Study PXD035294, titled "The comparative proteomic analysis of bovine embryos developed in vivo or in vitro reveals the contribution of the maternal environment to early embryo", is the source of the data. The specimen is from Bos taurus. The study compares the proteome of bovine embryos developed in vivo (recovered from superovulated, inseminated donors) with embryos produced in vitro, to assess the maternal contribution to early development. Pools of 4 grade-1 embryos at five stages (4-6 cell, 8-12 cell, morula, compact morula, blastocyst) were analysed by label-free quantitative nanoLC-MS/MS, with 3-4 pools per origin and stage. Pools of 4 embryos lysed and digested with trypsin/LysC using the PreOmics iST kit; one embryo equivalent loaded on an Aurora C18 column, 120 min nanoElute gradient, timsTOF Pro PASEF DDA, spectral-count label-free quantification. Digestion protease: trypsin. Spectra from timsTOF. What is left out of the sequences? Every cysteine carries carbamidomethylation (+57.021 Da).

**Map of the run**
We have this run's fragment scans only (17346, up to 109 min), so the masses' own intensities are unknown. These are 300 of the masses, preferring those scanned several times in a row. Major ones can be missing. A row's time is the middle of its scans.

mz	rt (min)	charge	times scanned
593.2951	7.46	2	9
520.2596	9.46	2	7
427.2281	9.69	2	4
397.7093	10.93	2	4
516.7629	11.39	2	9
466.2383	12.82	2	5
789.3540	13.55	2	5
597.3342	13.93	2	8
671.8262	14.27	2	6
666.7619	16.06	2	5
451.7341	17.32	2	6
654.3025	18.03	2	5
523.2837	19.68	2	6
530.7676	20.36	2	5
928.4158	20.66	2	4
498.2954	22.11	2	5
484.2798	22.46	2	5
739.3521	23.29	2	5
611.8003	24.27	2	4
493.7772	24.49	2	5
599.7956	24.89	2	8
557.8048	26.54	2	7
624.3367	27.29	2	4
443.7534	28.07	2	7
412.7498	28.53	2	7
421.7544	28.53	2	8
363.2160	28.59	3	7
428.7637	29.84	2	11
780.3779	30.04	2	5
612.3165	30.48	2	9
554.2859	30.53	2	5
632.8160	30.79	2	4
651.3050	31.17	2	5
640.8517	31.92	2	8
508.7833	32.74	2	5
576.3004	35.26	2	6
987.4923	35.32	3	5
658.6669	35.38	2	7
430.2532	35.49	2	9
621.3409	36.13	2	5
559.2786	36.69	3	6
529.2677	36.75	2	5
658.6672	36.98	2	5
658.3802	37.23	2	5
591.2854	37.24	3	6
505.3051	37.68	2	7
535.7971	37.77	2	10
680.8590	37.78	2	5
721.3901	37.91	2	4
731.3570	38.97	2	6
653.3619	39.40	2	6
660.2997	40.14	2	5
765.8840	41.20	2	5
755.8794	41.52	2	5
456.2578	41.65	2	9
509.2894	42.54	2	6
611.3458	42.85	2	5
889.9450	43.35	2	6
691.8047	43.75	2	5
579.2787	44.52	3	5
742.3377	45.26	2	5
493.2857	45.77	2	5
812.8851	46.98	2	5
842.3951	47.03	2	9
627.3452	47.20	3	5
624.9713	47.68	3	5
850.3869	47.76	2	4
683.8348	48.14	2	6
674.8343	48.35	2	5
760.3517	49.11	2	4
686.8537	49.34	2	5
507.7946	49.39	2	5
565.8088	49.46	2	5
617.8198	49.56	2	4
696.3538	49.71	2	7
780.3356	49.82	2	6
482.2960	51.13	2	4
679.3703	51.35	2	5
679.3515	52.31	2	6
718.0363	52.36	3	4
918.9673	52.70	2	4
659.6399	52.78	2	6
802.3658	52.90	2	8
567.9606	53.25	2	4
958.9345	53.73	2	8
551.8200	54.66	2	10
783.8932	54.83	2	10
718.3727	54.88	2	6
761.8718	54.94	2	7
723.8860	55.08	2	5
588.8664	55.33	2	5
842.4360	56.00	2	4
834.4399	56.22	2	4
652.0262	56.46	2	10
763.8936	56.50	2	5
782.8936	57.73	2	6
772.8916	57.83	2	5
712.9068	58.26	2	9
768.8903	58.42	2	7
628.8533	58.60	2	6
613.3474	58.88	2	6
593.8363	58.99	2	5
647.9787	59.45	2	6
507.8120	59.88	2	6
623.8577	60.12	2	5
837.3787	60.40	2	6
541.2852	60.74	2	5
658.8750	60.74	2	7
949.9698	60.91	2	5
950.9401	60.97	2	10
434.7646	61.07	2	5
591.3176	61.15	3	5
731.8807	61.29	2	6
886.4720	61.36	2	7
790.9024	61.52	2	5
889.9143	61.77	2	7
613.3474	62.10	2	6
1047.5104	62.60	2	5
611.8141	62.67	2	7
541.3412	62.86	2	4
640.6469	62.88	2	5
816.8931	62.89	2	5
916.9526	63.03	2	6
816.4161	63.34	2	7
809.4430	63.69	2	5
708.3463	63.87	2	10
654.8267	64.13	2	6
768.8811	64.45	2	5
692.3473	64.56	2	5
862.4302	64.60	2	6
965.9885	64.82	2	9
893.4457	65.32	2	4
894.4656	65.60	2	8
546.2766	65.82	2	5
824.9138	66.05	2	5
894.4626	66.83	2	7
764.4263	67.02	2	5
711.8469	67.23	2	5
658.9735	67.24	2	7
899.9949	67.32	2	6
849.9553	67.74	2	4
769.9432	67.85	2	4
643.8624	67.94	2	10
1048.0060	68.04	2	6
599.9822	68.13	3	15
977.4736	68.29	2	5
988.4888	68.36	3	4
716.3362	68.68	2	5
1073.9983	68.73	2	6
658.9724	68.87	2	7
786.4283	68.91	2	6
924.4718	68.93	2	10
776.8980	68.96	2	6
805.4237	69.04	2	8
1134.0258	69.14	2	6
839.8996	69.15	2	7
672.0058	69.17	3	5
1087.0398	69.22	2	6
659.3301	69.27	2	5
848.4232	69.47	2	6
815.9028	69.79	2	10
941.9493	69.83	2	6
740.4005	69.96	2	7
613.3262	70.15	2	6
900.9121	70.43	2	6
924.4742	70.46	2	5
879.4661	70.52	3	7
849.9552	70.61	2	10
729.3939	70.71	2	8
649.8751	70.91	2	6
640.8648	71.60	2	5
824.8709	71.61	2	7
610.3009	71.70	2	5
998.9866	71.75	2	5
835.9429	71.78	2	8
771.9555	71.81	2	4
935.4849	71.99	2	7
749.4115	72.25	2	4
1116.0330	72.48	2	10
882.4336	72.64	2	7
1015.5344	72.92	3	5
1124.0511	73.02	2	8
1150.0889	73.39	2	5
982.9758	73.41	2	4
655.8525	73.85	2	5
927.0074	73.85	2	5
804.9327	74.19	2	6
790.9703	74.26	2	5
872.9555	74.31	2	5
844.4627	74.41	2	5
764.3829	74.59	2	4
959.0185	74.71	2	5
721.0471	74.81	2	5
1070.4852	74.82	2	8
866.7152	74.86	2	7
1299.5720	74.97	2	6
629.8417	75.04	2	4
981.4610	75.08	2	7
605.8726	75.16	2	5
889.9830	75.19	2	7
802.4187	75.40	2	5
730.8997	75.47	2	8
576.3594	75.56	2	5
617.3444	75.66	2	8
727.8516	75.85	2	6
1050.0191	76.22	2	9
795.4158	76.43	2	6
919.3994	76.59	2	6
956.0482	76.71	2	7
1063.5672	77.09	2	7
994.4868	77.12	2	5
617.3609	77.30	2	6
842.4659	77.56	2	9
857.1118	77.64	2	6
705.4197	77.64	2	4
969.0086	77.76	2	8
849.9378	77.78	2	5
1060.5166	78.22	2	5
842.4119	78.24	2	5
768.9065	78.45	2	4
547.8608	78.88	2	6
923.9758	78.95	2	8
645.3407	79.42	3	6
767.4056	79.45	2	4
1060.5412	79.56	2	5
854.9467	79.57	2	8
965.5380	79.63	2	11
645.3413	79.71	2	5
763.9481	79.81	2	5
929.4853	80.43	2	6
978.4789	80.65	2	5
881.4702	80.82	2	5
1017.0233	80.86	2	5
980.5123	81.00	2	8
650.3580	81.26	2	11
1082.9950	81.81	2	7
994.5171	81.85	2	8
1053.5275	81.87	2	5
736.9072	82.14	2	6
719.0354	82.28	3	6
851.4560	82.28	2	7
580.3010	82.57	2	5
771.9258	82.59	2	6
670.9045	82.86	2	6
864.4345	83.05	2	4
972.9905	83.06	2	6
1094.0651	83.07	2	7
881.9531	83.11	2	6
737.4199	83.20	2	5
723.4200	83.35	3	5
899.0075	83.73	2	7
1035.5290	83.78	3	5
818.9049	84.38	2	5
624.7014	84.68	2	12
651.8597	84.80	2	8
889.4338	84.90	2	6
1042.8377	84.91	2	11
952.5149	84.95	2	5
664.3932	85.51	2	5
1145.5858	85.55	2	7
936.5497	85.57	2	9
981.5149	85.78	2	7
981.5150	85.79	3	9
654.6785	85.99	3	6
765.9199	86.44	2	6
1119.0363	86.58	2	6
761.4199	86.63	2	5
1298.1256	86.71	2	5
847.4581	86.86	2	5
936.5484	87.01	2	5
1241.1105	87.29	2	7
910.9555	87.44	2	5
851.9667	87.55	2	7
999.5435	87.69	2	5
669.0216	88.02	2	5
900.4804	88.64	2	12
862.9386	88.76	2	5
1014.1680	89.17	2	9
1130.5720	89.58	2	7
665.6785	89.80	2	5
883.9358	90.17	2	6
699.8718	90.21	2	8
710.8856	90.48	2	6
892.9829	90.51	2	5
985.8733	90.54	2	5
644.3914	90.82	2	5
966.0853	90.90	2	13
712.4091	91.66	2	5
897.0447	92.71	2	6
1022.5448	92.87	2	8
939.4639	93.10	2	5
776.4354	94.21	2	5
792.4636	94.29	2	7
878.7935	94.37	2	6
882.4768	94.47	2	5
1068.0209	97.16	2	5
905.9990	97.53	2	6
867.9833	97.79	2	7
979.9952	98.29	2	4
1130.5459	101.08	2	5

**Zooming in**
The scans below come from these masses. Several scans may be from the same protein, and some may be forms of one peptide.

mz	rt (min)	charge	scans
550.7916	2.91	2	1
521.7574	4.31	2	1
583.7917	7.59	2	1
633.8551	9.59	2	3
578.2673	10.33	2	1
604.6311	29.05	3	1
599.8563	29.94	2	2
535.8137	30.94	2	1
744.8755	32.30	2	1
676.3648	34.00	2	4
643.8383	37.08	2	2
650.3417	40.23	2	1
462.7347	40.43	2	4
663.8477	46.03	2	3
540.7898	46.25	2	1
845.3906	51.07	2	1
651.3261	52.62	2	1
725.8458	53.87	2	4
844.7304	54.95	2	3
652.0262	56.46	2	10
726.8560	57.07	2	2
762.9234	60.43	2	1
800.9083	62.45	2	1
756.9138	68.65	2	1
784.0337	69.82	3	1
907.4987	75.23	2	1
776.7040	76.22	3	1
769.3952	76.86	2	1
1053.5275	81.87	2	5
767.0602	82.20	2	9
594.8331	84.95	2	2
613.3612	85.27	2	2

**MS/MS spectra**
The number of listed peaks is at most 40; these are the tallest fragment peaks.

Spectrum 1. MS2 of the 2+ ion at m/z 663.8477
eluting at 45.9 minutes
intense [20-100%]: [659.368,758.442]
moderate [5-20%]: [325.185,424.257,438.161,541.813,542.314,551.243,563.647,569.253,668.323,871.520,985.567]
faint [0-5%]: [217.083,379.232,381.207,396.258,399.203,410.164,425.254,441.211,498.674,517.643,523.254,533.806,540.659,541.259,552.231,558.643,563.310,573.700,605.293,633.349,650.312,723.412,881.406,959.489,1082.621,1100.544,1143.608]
Sequences that fit:
1) EDPNLVPSITNK: 0.90
From: Cytochrome c oxidase subunit 5B, mitochondrial (COX5B, P00428)
Peak identities: 217.083 -> a2, 325.185 -> int(PNL), 424.257 -> int(PNLV), 438.161 -> b4-H2O, 541.259 -> a5, 541.813 -> y10++, 542.314 -> y10++ isotope, 551.243 -> b5-H2O, 552.231 -> b5-NH3, 569.253 -> b5, 650.312 -> b6-H2O, 659.368 -> y6, 668.323 -> b6, 758.442 -> y7, 871.520 -> y8, 985.567 -> y9, 1082.621 -> y10

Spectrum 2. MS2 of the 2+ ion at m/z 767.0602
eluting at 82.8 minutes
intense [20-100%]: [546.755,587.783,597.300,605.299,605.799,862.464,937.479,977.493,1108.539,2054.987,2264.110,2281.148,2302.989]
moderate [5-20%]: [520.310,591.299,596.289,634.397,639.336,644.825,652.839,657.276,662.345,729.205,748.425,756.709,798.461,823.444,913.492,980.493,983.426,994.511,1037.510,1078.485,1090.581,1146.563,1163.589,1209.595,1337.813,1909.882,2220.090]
Sequences that fit: not identified
Seems to contain ions of: IITHPNFNGNTLDNDIM(ox)LIK/3 at m/z 767.07, with 748.425 -> y6, 823.444 -> b7, 862.464 -> y7, 977.493 -> y8, 994.511 -> b9, 1090.581 -> y9, 1209.595 -> b11

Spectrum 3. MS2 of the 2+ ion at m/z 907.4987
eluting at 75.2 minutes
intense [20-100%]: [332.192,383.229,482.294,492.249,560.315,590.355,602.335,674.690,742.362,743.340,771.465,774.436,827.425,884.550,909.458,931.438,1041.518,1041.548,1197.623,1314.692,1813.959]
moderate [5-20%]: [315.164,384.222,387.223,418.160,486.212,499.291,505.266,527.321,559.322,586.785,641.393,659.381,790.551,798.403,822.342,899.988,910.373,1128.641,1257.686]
Sequences that fit:
1) LSTVVDADEIIVLNQGK: 0.90
From: Iron-sulfur clusters transporter ABCB7, mitochondrial (ABCB7, E1BPL3)
Peak identities: 315.164 -> y3-NH3, 332.192 -> y3, 383.229 -> b4-H2O, 387.223 -> int(STVV), 482.294 -> b5-H2O, 559.322 -> y5, 771.465 -> y7, 884.550 -> y8, 1128.641 -> y10, 1314.692 -> y12

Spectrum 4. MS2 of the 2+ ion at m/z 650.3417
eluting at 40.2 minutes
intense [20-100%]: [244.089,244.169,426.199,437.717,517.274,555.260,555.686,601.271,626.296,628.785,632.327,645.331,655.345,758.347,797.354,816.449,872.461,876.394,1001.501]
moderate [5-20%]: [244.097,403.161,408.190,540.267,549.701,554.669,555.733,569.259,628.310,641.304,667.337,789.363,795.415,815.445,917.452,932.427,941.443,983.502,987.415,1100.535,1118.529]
Sequences that fit:
1) ALNEGGLQCIPK: 0.99
From: Electron transfer flavoprotein-ubiquinone oxidoreductase, mitochondrial (ETFDH, Q2KIG0)
Peak identities: 244.089 -> int(EGG), 244.169 -> y2, 517.274 -> y4, 628.310 -> y5-NH3, 645.331 -> y5, 655.345 -> b7, 815.445 -> y7, 872.461 -> y8, 983.502 -> y9-H2O, 1001.501 -> y9

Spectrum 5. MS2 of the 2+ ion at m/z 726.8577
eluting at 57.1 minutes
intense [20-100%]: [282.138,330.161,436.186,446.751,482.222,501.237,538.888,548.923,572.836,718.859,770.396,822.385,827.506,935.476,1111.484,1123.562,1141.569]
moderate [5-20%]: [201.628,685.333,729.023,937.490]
Sequences that fit:
1) DITSTIHFEAYR: 0.90
From: Septin 9 (SEPTIN9, A0A3Q1MB56)
Peak identities: 330.161 -> b3, 685.333 -> y5, 822.385 -> y6, 935.476 -> y7, 1123.562 -> y9

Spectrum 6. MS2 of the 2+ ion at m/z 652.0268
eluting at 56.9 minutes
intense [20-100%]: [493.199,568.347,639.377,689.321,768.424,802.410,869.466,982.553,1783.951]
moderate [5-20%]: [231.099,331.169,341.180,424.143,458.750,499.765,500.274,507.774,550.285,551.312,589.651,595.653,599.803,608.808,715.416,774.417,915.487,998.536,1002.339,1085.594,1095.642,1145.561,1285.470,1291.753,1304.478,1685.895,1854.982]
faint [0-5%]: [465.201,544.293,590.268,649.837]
Sequences that fit: unknown
Seems to contain ions of: VAPEEHPVLLTEAPLNPK/3 at m/z 652.02, with 568.347 -> y5, 768.424 -> y7, 982.553 -> y9, 1085.594 -> b10, 1095.642 -> y10, 1291.753 -> y12, 1783.951 -> y16

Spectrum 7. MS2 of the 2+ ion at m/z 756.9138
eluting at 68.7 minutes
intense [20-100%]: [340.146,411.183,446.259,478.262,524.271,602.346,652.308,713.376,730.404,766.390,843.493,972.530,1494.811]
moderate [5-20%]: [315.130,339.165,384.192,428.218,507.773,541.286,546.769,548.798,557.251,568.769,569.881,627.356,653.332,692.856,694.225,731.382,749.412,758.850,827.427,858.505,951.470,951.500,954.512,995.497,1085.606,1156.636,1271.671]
Sequences that fit:
1) QLDALELQGVGLEK: 0.99
From: MICAL like 2 (MICALL2, F6REL8)
Peak identities: 339.165 -> b3-H2O, 340.146 -> b3-NH3, 411.183 -> b4-NH3, 428.218 -> b4, 446.259 -> y4, 478.262 -> y9-NH3++, 524.271 -> b5-NH3, 541.286 -> b5, 602.346 -> y6, 713.376 -> y7-NH3, 730.404 -> y7, 766.390 -> b7-NH3, 843.493 -> y8, 951.470 -> b9-NH3, 954.512 -> y9-H2O, 972.530 -> y9, 1085.606 -> y10, 1156.636 -> y11, 1271.671 -> y12

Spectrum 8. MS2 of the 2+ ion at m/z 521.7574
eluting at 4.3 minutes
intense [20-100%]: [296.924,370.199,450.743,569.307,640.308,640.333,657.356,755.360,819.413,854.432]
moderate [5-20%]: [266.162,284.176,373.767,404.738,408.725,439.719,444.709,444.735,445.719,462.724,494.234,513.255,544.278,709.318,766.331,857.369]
Sequences that fit:
1) STVDADAVHK: 0.99
From: DNA mismatch repair protein (MSH6, A0AAA9SZP1)
Peak identities: 266.162 -> y2-H2O, 284.176 -> y2, 513.255 -> p-NH3++, 569.307 -> y5, 640.333 -> y6, 755.360 -> y7, 854.432 -> y8

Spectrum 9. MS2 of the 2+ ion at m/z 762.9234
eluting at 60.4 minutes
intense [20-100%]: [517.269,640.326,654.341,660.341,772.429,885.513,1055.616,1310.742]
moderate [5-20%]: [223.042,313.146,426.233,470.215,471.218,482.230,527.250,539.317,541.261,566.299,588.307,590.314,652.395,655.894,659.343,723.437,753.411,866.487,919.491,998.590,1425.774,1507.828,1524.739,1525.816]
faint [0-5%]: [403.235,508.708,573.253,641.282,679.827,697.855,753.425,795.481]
Sequences that fit:
1) VDPSAGLLIAAGGGGAAK: 0.99
From: Prolactin regulatory element-binding protein (PREB, A0AAA9RV38)
Peak identities: 403.235 -> y5, 426.233 -> int(PSAGL), 517.269 -> y7, 527.250 -> b6, 539.317 -> int(PSAGLL), 588.307 -> y8, 640.326 -> b7, 659.343 -> y9, 753.411 -> b8, 772.429 -> y10, 866.487 -> b9, 885.513 -> y11, 998.590 -> y12, 1055.616 -> y13, 1310.742 -> y16, 1425.774 -> y17

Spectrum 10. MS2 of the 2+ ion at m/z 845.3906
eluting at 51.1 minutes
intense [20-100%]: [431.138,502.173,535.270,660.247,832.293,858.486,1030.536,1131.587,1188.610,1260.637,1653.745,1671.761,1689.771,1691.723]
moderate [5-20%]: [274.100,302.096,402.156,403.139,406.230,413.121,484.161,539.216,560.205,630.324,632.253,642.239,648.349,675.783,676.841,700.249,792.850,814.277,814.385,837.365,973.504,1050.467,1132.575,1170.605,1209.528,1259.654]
Sequences that fit:
1) DGEEAGTGDPLLEATSK: 0.99
From: Hsp90 co-chaperone Cdc37 (CDC37, Q5EAC6)
Peak identities: 274.100 -> a3, 302.096 -> b3, 406.230 -> y4, 413.121 -> b4-H2O, 431.138 -> b4, 484.161 -> b5-H2O, 502.173 -> b5, 535.270 -> y5, 630.324 -> y13++, 632.253 -> a7, 642.239 -> b7-H2O, 648.349 -> y6, 660.247 -> b7, 814.277 -> b9-H2O, 832.293 -> b9, 858.486 -> y8, 973.504 -> y9, 1030.536 -> y10, 1131.587 -> y11, 1170.605 -> y12-H2O, 1188.610 -> y12, 1259.654 -> y13, 1689.771 -> p

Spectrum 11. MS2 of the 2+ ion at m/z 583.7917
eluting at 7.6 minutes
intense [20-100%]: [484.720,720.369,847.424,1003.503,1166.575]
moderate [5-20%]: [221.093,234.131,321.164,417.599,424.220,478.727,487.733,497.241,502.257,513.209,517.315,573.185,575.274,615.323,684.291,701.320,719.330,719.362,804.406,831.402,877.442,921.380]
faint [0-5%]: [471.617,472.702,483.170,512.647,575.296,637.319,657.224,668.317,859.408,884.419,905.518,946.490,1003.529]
Sequences that fit:
1) YGVQSDRVDK: 0.99
From: Src substrate cortactin (CTTN, Q1RMR3)
Peak identities: 221.093 -> b2, 424.220 -> y7++, 502.257 -> y9++, 517.315 -> y4, 575.274 -> p-NH3++, 719.362 -> y6, 847.424 -> y7, 946.490 -> y8, 1003.529 -> y9, 1166.575 -> p

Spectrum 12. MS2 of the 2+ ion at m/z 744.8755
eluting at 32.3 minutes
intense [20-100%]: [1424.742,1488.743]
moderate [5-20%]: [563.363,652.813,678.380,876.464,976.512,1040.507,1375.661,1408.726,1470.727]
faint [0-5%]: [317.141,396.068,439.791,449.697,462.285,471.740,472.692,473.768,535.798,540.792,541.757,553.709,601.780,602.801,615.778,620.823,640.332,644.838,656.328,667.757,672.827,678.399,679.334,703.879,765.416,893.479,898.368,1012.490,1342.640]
Sequences that fit:
1) IATYM(ox)QSDRFLK: 0.99
From: Glutathione S-transferase (GSTM3, Q2KIV8)
Peak identities: 541.757 -> b9++, 563.363 -> y4, 652.813 -> y10++, 678.399 -> y5, 679.334 -> y11-H2O++, 765.416 -> y6, 876.464 -> y7-NH3, 893.479 -> y7, 976.512 -> y8-CH4SO, 1040.507 -> y8, 1342.640 -> b11, 1375.661 -> y11, 1488.743 -> p

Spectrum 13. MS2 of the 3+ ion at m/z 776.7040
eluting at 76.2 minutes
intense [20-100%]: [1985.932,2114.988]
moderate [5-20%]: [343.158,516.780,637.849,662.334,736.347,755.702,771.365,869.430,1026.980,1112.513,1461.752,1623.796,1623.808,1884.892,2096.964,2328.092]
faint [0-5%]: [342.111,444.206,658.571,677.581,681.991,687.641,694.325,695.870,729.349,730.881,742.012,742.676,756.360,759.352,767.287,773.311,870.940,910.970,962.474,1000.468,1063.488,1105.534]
Sequences that fit:
1) NVETM(ox)NYADIERTISELGEK: 0.99
From: Dihydrolipoyllysine-residue succinyltransferase component of 2-oxoglutarate dehydrogenase complex, mitochondrial (DLST, P11179)
Peak identities: 343.158 -> b3, 444.206 -> b4, 516.780 -> y9++, 637.849 -> y11++, 662.334 -> y6, 730.881 -> y13++, 869.430 -> y15++, 1026.980 -> b18++, 1623.808 -> y14, 1884.892 -> y16, 1985.932 -> y17, 2096.964 -> y18-H2O, 2114.988 -> y18, 2328.092 -> p

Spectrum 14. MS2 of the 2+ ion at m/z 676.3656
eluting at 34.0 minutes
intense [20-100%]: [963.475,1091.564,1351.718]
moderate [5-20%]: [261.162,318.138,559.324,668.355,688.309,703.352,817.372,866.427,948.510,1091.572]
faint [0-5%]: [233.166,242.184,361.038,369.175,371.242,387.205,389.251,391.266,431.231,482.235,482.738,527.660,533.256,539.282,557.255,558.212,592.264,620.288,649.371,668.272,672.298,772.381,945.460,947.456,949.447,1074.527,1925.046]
Sequences that fit:
1) FLKPYGLEEQK: 0.99
From: Sodium/potassium-transporting ATPase subunit beta-3 (ATP1B3, Q3T0C6)
Peak identities: 233.166 -> a2, 242.184 -> int(LK), 261.162 -> b2, 371.242 -> b3-H2O, 389.251 -> b3, 482.235 -> y8++, 533.256 -> y4, 539.282 -> b9++, 649.371 -> b5, 703.352 -> y6, 866.427 -> y7, 945.460 -> y8-H2O, 948.510 -> b8, 963.475 -> y8, 1074.527 -> y9-NH3, 1091.572 -> y9, 1351.718 -> p

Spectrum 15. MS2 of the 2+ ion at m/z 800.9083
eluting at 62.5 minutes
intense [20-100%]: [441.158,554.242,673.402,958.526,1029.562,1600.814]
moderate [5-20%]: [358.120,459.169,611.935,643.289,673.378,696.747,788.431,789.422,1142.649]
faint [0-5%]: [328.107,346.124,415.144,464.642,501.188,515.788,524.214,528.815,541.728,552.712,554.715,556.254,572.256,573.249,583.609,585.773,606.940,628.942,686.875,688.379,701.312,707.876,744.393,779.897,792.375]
Sequences that fit:
1) (ac)-ADETLAGLDEGALRK: 0.99
From: Smoothelin (SMTN, A0A3S5ZPQ3)
Peak identities: 346.124 -> int(DET), 358.120 -> b3, 441.158 -> b4-H2O, 459.169 -> b4, 554.242 -> b5-H2O, 572.256 -> b5, 643.289 -> b6, 673.402 -> y6, 686.875 -> y13++, 744.393 -> y14++, 788.431 -> y7, 958.526 -> y9, 1029.562 -> y10, 1142.649 -> y11, 1600.814 -> p

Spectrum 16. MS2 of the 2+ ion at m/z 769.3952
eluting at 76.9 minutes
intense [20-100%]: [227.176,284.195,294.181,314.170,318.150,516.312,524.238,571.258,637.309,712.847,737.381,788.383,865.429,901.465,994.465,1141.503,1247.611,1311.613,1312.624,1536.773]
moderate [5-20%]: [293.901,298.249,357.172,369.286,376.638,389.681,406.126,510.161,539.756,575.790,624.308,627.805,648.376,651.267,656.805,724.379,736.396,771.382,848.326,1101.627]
Sequences that fit:
1) IIGIM(ox)EEVIDDFK: 0.99
From: DNA mismatch repair protein (MSH6, A0AAA9SZP1)
Peak identities: 227.176 -> b2, 284.195 -> b3, 294.181 -> y2, 318.150 -> int(GIM(ox)), 406.126 -> int(M(ox)EE), 524.238 -> y4, 571.258 -> y9++, 627.805 -> y10++, 637.309 -> y5, 712.847 -> y12++, 736.396 -> y6, 865.429 -> y7, 901.465 -> b8, 994.465 -> y8, 1141.503 -> y9, 1247.611 -> y11-CH4SO, 1311.613 -> y11, 1312.624 -> y11 isotope

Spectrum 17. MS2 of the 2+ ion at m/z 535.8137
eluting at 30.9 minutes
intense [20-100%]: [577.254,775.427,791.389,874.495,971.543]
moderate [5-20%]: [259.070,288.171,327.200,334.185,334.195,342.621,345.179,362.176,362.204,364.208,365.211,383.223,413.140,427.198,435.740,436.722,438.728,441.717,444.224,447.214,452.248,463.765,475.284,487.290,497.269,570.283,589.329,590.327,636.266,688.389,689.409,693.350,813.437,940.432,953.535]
Sequences that fit:
1) VPVSVNLQSK: 0.99
From: Ribosomal L1 domain-containing protein 1 (RSL1D1, A4FV97)
Peak identities: 327.200 -> int(VNL), 345.179 -> y3-NH3, 362.204 -> y3, 365.211 -> b4-H2O, 383.223 -> b4, 475.284 -> y4, 497.269 -> int(PVSVN), 589.329 -> y5, 688.389 -> y6, 775.427 -> y7, 874.495 -> y8, 953.535 -> y9-H2O, 971.543 -> y9

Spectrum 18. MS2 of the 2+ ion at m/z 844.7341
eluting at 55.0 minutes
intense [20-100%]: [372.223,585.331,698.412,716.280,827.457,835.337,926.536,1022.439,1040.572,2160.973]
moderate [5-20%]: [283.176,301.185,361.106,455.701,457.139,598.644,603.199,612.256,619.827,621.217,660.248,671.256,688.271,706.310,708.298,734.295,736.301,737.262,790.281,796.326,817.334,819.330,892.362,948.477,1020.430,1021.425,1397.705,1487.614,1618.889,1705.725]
Sequences that fit: unknown

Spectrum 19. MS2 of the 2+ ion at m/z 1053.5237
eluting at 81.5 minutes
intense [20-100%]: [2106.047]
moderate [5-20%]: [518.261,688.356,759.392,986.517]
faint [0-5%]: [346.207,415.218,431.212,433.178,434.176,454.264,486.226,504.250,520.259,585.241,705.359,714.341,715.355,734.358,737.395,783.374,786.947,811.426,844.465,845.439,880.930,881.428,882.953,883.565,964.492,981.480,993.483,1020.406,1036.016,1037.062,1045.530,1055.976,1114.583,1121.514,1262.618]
Sequences that fit:
1) M(ox)GIDISVLM(ox)GANIANEVAAGK: 0.90
From: Glycerol-3-phosphate dehydrogenase [NAD(+)] (GPD1L, A6QQR7)
Peak identities: 346.207 -> y4, 433.178 -> b4, 688.356 -> y7, 714.341 -> b7-H2O, 737.395 -> y15++, 759.392 -> y8, 845.439 -> b8, 986.517 -> y10, 1114.583 -> y12, 2106.047 -> p

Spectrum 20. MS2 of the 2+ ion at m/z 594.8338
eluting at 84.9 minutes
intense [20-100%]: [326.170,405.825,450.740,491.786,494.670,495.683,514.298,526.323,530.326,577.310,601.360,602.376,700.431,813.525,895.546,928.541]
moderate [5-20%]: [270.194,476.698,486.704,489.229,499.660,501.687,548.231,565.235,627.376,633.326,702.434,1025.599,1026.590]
Sequences that fit:
1) YPDLVAELLR: 0.99
From: Dipeptidase 1 (DPEP1, Q3SZM7)
Peak identities: 326.170 -> int(PDL), 489.229 -> b4, 530.326 -> y4, 601.360 -> y5, 700.431 -> y6, 813.525 -> y7, 928.541 -> y8, 1025.599 -> y9

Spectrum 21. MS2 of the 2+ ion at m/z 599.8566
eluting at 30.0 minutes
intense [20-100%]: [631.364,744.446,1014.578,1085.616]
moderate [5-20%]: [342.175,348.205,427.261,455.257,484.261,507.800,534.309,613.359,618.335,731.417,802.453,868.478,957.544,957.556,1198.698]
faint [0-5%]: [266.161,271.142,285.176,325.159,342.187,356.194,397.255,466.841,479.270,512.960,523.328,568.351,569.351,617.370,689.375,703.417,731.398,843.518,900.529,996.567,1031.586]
Sequences that fit:
1) LAGKELRFHK: 0.90
From: LIX1L protein (LIX1L, A2VE91)
Peak identities: 266.161 -> y2-H2O, 507.800 -> y8++, 534.309 -> y9-H2O++, 957.556 -> y7, 996.567 -> y8-H2O, 1014.578 -> y8, 1085.616 -> y9, 1198.698 -> p

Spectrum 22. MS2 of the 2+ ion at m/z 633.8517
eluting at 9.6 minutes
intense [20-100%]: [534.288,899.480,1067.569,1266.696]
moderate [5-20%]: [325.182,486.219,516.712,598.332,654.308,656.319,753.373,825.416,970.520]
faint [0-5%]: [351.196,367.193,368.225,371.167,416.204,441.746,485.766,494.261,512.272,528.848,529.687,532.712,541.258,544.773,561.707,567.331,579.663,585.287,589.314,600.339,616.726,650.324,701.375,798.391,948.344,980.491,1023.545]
Sequences that fit:
1) AKPAPTTDAVAPK: 0.99
From: Ribosomal L1 domain-containing protein 1 (RSL1D1, A4FV97)
Peak identities: 325.182 -> b7-H2O++, 351.196 -> y7++, 368.225 -> b4, 485.766 -> y10++, 486.219 -> int(PTTDA), 512.272 -> b11++, 534.288 -> y11++, 585.287 -> int(PTTDAV), 598.332 -> y12++, 600.339 -> y6, 701.375 -> y7, 899.480 -> y9, 970.520 -> y10, 1023.545 -> b11, 1067.569 -> y11, 1266.696 -> p

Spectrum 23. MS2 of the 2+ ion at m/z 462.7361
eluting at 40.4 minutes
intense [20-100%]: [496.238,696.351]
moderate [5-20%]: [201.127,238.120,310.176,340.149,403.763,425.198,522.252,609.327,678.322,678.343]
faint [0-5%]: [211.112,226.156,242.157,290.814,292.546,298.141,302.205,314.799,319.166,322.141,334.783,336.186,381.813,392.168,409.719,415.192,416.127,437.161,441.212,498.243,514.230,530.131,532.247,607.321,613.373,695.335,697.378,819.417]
Sequences that fit:
1) DISLADYK: 0.99
From: Peroxiredoxin-1 (PRDX1, Q5E947)
Peak identities: 201.127 -> a2, 211.112 -> b2-H2O, 298.141 -> b3-H2O, 310.176 -> y2, 425.198 -> y3, 496.238 -> y4, 609.327 -> y5, 678.343 -> y6-H2O, 696.351 -> y6

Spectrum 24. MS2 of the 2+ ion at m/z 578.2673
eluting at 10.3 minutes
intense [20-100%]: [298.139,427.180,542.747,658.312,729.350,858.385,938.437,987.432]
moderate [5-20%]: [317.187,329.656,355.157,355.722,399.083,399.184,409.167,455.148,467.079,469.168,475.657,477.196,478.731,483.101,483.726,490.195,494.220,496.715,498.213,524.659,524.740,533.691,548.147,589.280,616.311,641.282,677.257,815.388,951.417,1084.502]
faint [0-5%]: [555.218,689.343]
Sequences that fit:
1) APEEAPEDAAR: 0.99
From: Protein lin-28 homolog A (LIN28A, A0AAA9TWQ2)
Peak identities: 298.139 -> b3, 317.187 -> y3, 329.656 -> y6++, 399.184 -> a4, 409.167 -> b4-H2O, 427.180 -> b4, 494.220 -> y9++, 498.213 -> b5, 542.747 -> y10++, 641.282 -> y6-NH3, 658.312 -> y6, 729.350 -> y7, 858.385 -> y8, 987.432 -> y9, 1084.502 -> y10

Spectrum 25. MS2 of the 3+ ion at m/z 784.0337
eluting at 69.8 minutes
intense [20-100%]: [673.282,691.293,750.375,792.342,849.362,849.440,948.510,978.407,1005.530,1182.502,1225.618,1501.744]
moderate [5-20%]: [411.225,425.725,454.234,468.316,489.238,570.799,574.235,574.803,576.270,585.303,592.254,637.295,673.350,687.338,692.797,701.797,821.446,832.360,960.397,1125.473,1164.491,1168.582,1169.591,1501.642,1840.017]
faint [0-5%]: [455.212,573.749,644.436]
Sequences that fit:
1) DLDHGVLVVGYGFEGTDSNNNK: 0.99
From: Procathepsin L (CTSL, P25975) (or a close relative)
Peak identities: 489.238 -> y4, 576.270 -> y5, 637.295 -> b6, 673.282 -> y12++, 691.293 -> y6, 692.797 -> y13-H2O++, 701.797 -> y13++, 750.375 -> b7, 792.342 -> y7, 821.446 -> a8, 849.362 -> y8, 849.440 -> b8, 948.510 -> b9, 960.397 -> y9-H2O, 978.407 -> y9, 1005.530 -> b10, 1125.473 -> y10, 1164.491 -> y11-H2O, 1168.582 -> b11, 1182.502 -> y11, 1225.618 -> b12, 1501.642 -> y14, 1501.744 -> b14

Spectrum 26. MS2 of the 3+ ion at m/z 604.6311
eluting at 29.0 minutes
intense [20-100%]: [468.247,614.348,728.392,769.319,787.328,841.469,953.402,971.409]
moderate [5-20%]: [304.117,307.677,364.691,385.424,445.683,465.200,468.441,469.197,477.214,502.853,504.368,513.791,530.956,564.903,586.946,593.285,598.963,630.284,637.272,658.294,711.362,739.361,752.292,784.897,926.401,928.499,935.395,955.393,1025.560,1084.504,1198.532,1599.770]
Sequences that fit:
1) ENNSRADPSLNPEQLK: 0.90
From: Protein kinase C and casein kinase substrate in neurons 2 (PACSIN2, Q1RMR9)
Peak identities: 307.677 -> y5++, 364.691 -> y6++, 477.214 -> b9-H2O++, 598.963 -> p-NH3+++, 614.348 -> y5, 711.362 -> y6-NH3, 728.392 -> y6, 769.319 -> b7-H2O, 784.897 -> y14++, 787.328 -> b7, 841.469 -> y7, 928.499 -> y8, 953.402 -> b9-H2O, 971.409 -> b9, 1025.560 -> y9, 1084.504 -> b10, 1198.532 -> b11

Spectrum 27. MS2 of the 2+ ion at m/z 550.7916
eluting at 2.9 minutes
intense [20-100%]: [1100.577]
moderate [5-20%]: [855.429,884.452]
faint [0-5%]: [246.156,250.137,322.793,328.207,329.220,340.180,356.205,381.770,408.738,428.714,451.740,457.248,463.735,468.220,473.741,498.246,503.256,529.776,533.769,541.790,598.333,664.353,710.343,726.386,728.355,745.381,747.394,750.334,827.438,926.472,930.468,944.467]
Sequences that fit:
1) AAAVREQEAR: 0.90
From: Vacuolar protein sorting-associated protein 52 homolog (VPS52, E1BDC9)
Peak identities: 246.156 -> y2, 463.735 -> b9++, 503.256 -> y4, 541.790 -> p-H2O++, 598.333 -> b6, 726.386 -> b7, 827.438 -> a8, 855.429 -> b8, 926.472 -> b9, 1100.577 -> p

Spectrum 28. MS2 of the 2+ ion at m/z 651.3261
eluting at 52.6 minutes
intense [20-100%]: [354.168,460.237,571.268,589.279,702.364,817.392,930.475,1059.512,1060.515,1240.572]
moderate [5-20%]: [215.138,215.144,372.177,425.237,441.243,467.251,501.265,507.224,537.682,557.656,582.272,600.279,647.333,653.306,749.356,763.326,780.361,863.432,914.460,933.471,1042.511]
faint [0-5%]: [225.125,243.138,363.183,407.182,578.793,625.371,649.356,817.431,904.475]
Sequences that fit:
1) EIEIDIEPTDK: 0.99
From: Ubiquitin-like protein NEDD8 (NEDD8, P61282)
Peak identities: 215.138 -> a2, 225.125 -> b2-H2O, 243.138 -> b2, 354.168 -> b3-H2O, 363.183 -> y3, 372.177 -> b3, 460.237 -> y4, 467.251 -> b4-H2O, 571.268 -> y5-H2O, 582.272 -> b5-H2O, 589.279 -> y5, 600.279 -> b5, 702.364 -> y6, 817.392 -> y7, 930.475 -> y8, 1059.512 -> y9

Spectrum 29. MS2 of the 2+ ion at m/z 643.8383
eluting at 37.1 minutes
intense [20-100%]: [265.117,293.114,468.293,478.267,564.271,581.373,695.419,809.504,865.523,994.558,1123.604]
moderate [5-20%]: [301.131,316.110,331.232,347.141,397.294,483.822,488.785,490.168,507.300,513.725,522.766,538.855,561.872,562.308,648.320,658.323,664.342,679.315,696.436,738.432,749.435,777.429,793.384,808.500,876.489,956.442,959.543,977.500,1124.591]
Sequences that fit:
1) YEEGINIHLAK: 0.99
From: Cleavage stimulation factor subunit 3 (CSTF3, A5PJR5)
Peak identities: 265.117 -> a2, 293.114 -> b2, 316.110 -> int(EEG), 331.232 -> y3, 468.293 -> y4, 488.785 -> y9-H2O++, 562.308 -> y10++, 581.373 -> y5, 695.419 -> y6, 808.500 -> y7, 865.523 -> y8, 956.442 -> b8, 994.558 -> y9, 1123.604 -> y10

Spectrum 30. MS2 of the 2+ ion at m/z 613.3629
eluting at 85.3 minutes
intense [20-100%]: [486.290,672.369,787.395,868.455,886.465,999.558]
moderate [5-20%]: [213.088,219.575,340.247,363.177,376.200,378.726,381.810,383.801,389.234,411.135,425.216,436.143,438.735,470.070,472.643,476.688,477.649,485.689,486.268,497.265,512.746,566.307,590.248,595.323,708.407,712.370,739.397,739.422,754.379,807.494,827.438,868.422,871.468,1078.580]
Sequences that fit:
1) LLLVDWPELK: 0.99
From: Structural maintenance of chromosomes flexible hinge domain-containing protein 1 (SMCHD1, A0AAA9RTW0)
Peak identities: 389.234 -> y3, 486.290 -> y4, 672.369 -> y5, 787.395 -> y6, 868.455 -> y7-H2O, 886.465 -> y7, 999.558 -> y8

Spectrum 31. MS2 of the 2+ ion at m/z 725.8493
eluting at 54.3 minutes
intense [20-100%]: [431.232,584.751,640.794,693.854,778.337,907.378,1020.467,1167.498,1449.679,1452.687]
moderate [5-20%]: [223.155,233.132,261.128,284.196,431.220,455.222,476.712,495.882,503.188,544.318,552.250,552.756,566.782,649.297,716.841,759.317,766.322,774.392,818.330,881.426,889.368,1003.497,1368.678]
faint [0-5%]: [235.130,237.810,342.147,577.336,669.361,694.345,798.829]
Sequences that fit:
1) LGIM(ox)IEECGGLDK: 0.99
From: Importin subunit alpha (KPNA2, Q3SYV6)
Peak identities: 233.132 -> int(IM(ox)-CO), 261.128 -> int(IM(ox)), 284.196 -> b3, 431.232 -> b4, 544.318 -> b5, 640.794 -> y11++, 649.297 -> y6, 716.841 -> p-H2O++, 778.337 -> y7, 889.368 -> y8-H2O, 907.378 -> y8, 1020.467 -> y9, 1167.498 -> y10

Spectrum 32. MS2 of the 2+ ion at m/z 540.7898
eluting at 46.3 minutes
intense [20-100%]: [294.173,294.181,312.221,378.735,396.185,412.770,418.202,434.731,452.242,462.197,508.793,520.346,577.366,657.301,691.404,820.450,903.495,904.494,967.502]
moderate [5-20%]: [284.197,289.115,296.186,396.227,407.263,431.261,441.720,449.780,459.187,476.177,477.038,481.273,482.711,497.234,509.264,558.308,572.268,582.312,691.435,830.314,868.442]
Sequences that fit:
1) IM(ox)ENGLLFK: 0.99
From: Glycerol-3-phosphate dehydrogenase [NAD(+)] (GPD1L, A6QQR7)
Peak identities: 284.197 -> int(GLL), 294.181 -> y2, 407.263 -> y3, 431.261 -> int(GLLF), 497.234 -> b5-CH4SO, 508.793 -> p-CH4SO++, 520.346 -> y4, 577.366 -> y5, 691.404 -> y6, 820.450 -> y7

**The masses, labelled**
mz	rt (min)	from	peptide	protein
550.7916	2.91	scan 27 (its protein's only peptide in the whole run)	AAAVREQEAR	VPS52 (rests on one peptide)
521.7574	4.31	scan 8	STVDADAVHK	MSH6
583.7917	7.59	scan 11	YGVQSDRVDK	CTTN
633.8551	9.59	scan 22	AKPAPTTDAVAPK	RSL1D1
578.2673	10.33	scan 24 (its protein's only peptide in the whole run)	APEEAPEDAAR	LIN28A (rests on one peptide)
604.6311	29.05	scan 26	ENNSRADPSLNPEQLK	PACSIN2
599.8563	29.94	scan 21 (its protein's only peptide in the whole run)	LAGKELRFHK	LIX1L (rests on one peptide)
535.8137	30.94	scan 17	VPVSVNLQSK	RSL1D1
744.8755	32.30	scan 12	IATYM(ox)QSDRFLK	GSTM3
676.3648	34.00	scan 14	FLKPYGLEEQK	ATP1B3
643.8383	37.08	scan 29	YEEGINIHLAK	CSTF3
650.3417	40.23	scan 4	ALNEGGLQCIPK	ETFDH
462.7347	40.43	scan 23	DISLADYK	PRDX1
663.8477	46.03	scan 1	EDPNLVPSITNK	COX5B
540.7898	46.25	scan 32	IM(ox)ENGLLFK	GPD1L
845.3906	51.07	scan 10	DGEEAGTGDPLLEATSK	CDC37
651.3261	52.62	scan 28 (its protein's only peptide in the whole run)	EIEIDIEPTDK	NEDD8 (rests on one peptide)
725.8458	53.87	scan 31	LGIM(ox)IEECGGLDK	KPNA2
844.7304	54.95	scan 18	unlabelled	-
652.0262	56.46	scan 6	unlabelled	-
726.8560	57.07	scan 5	DITSTIHFEAYR	SEPTIN9
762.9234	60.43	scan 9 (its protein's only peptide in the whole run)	VDPSAGLLIAAGGGGAAK	PREB (rests on one peptide)
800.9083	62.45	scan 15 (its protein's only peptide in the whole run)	(ac)-ADETLAGLDEGALRK	SMTN (rests on one peptide)
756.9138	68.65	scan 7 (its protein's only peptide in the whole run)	QLDALELQGVGLEK	MICALL2 (rests on one peptide)
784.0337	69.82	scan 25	DLDHGVLVVGYGFEGTDSNNNK	CTSL (or a close relative)
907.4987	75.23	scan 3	LSTVVDADEIIVLNQGK	ABCB7
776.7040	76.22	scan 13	NVETM(ox)NYADIERTISELGEK	DLST
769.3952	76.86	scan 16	IIGIM(ox)EEVIDDFK	MSH6
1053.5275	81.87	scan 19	M(ox)GIDISVLM(ox)GANIANEVAAGK	GPD1L
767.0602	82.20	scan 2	unlabelled	-
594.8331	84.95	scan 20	YPDLVAELLR	DPEP1
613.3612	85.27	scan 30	LLLVDWPELK	SMCHD1

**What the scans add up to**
- Scans 8 and 16: 2 peptides of DNA mismatch repair protein (MSH6, A0AAA9SZP1). These scans cover residues 888-900 and 1361-1370 of its 1378 residues.
- Scans 17 and 22: 2 peptides of Ribosomal L1 domain-containing protein 1 (RSL1D1, A4FV97). These scans cover residues 177-186 and 314-326 of its 482 residues.
- Scans 19 and 32: 2 peptides of Glycerol-3-phosphate dehydrogenase [NAD(+)] (GPD1L, A6QQR7). These scans cover residues 142-162 and 172-180 of its 351 residues.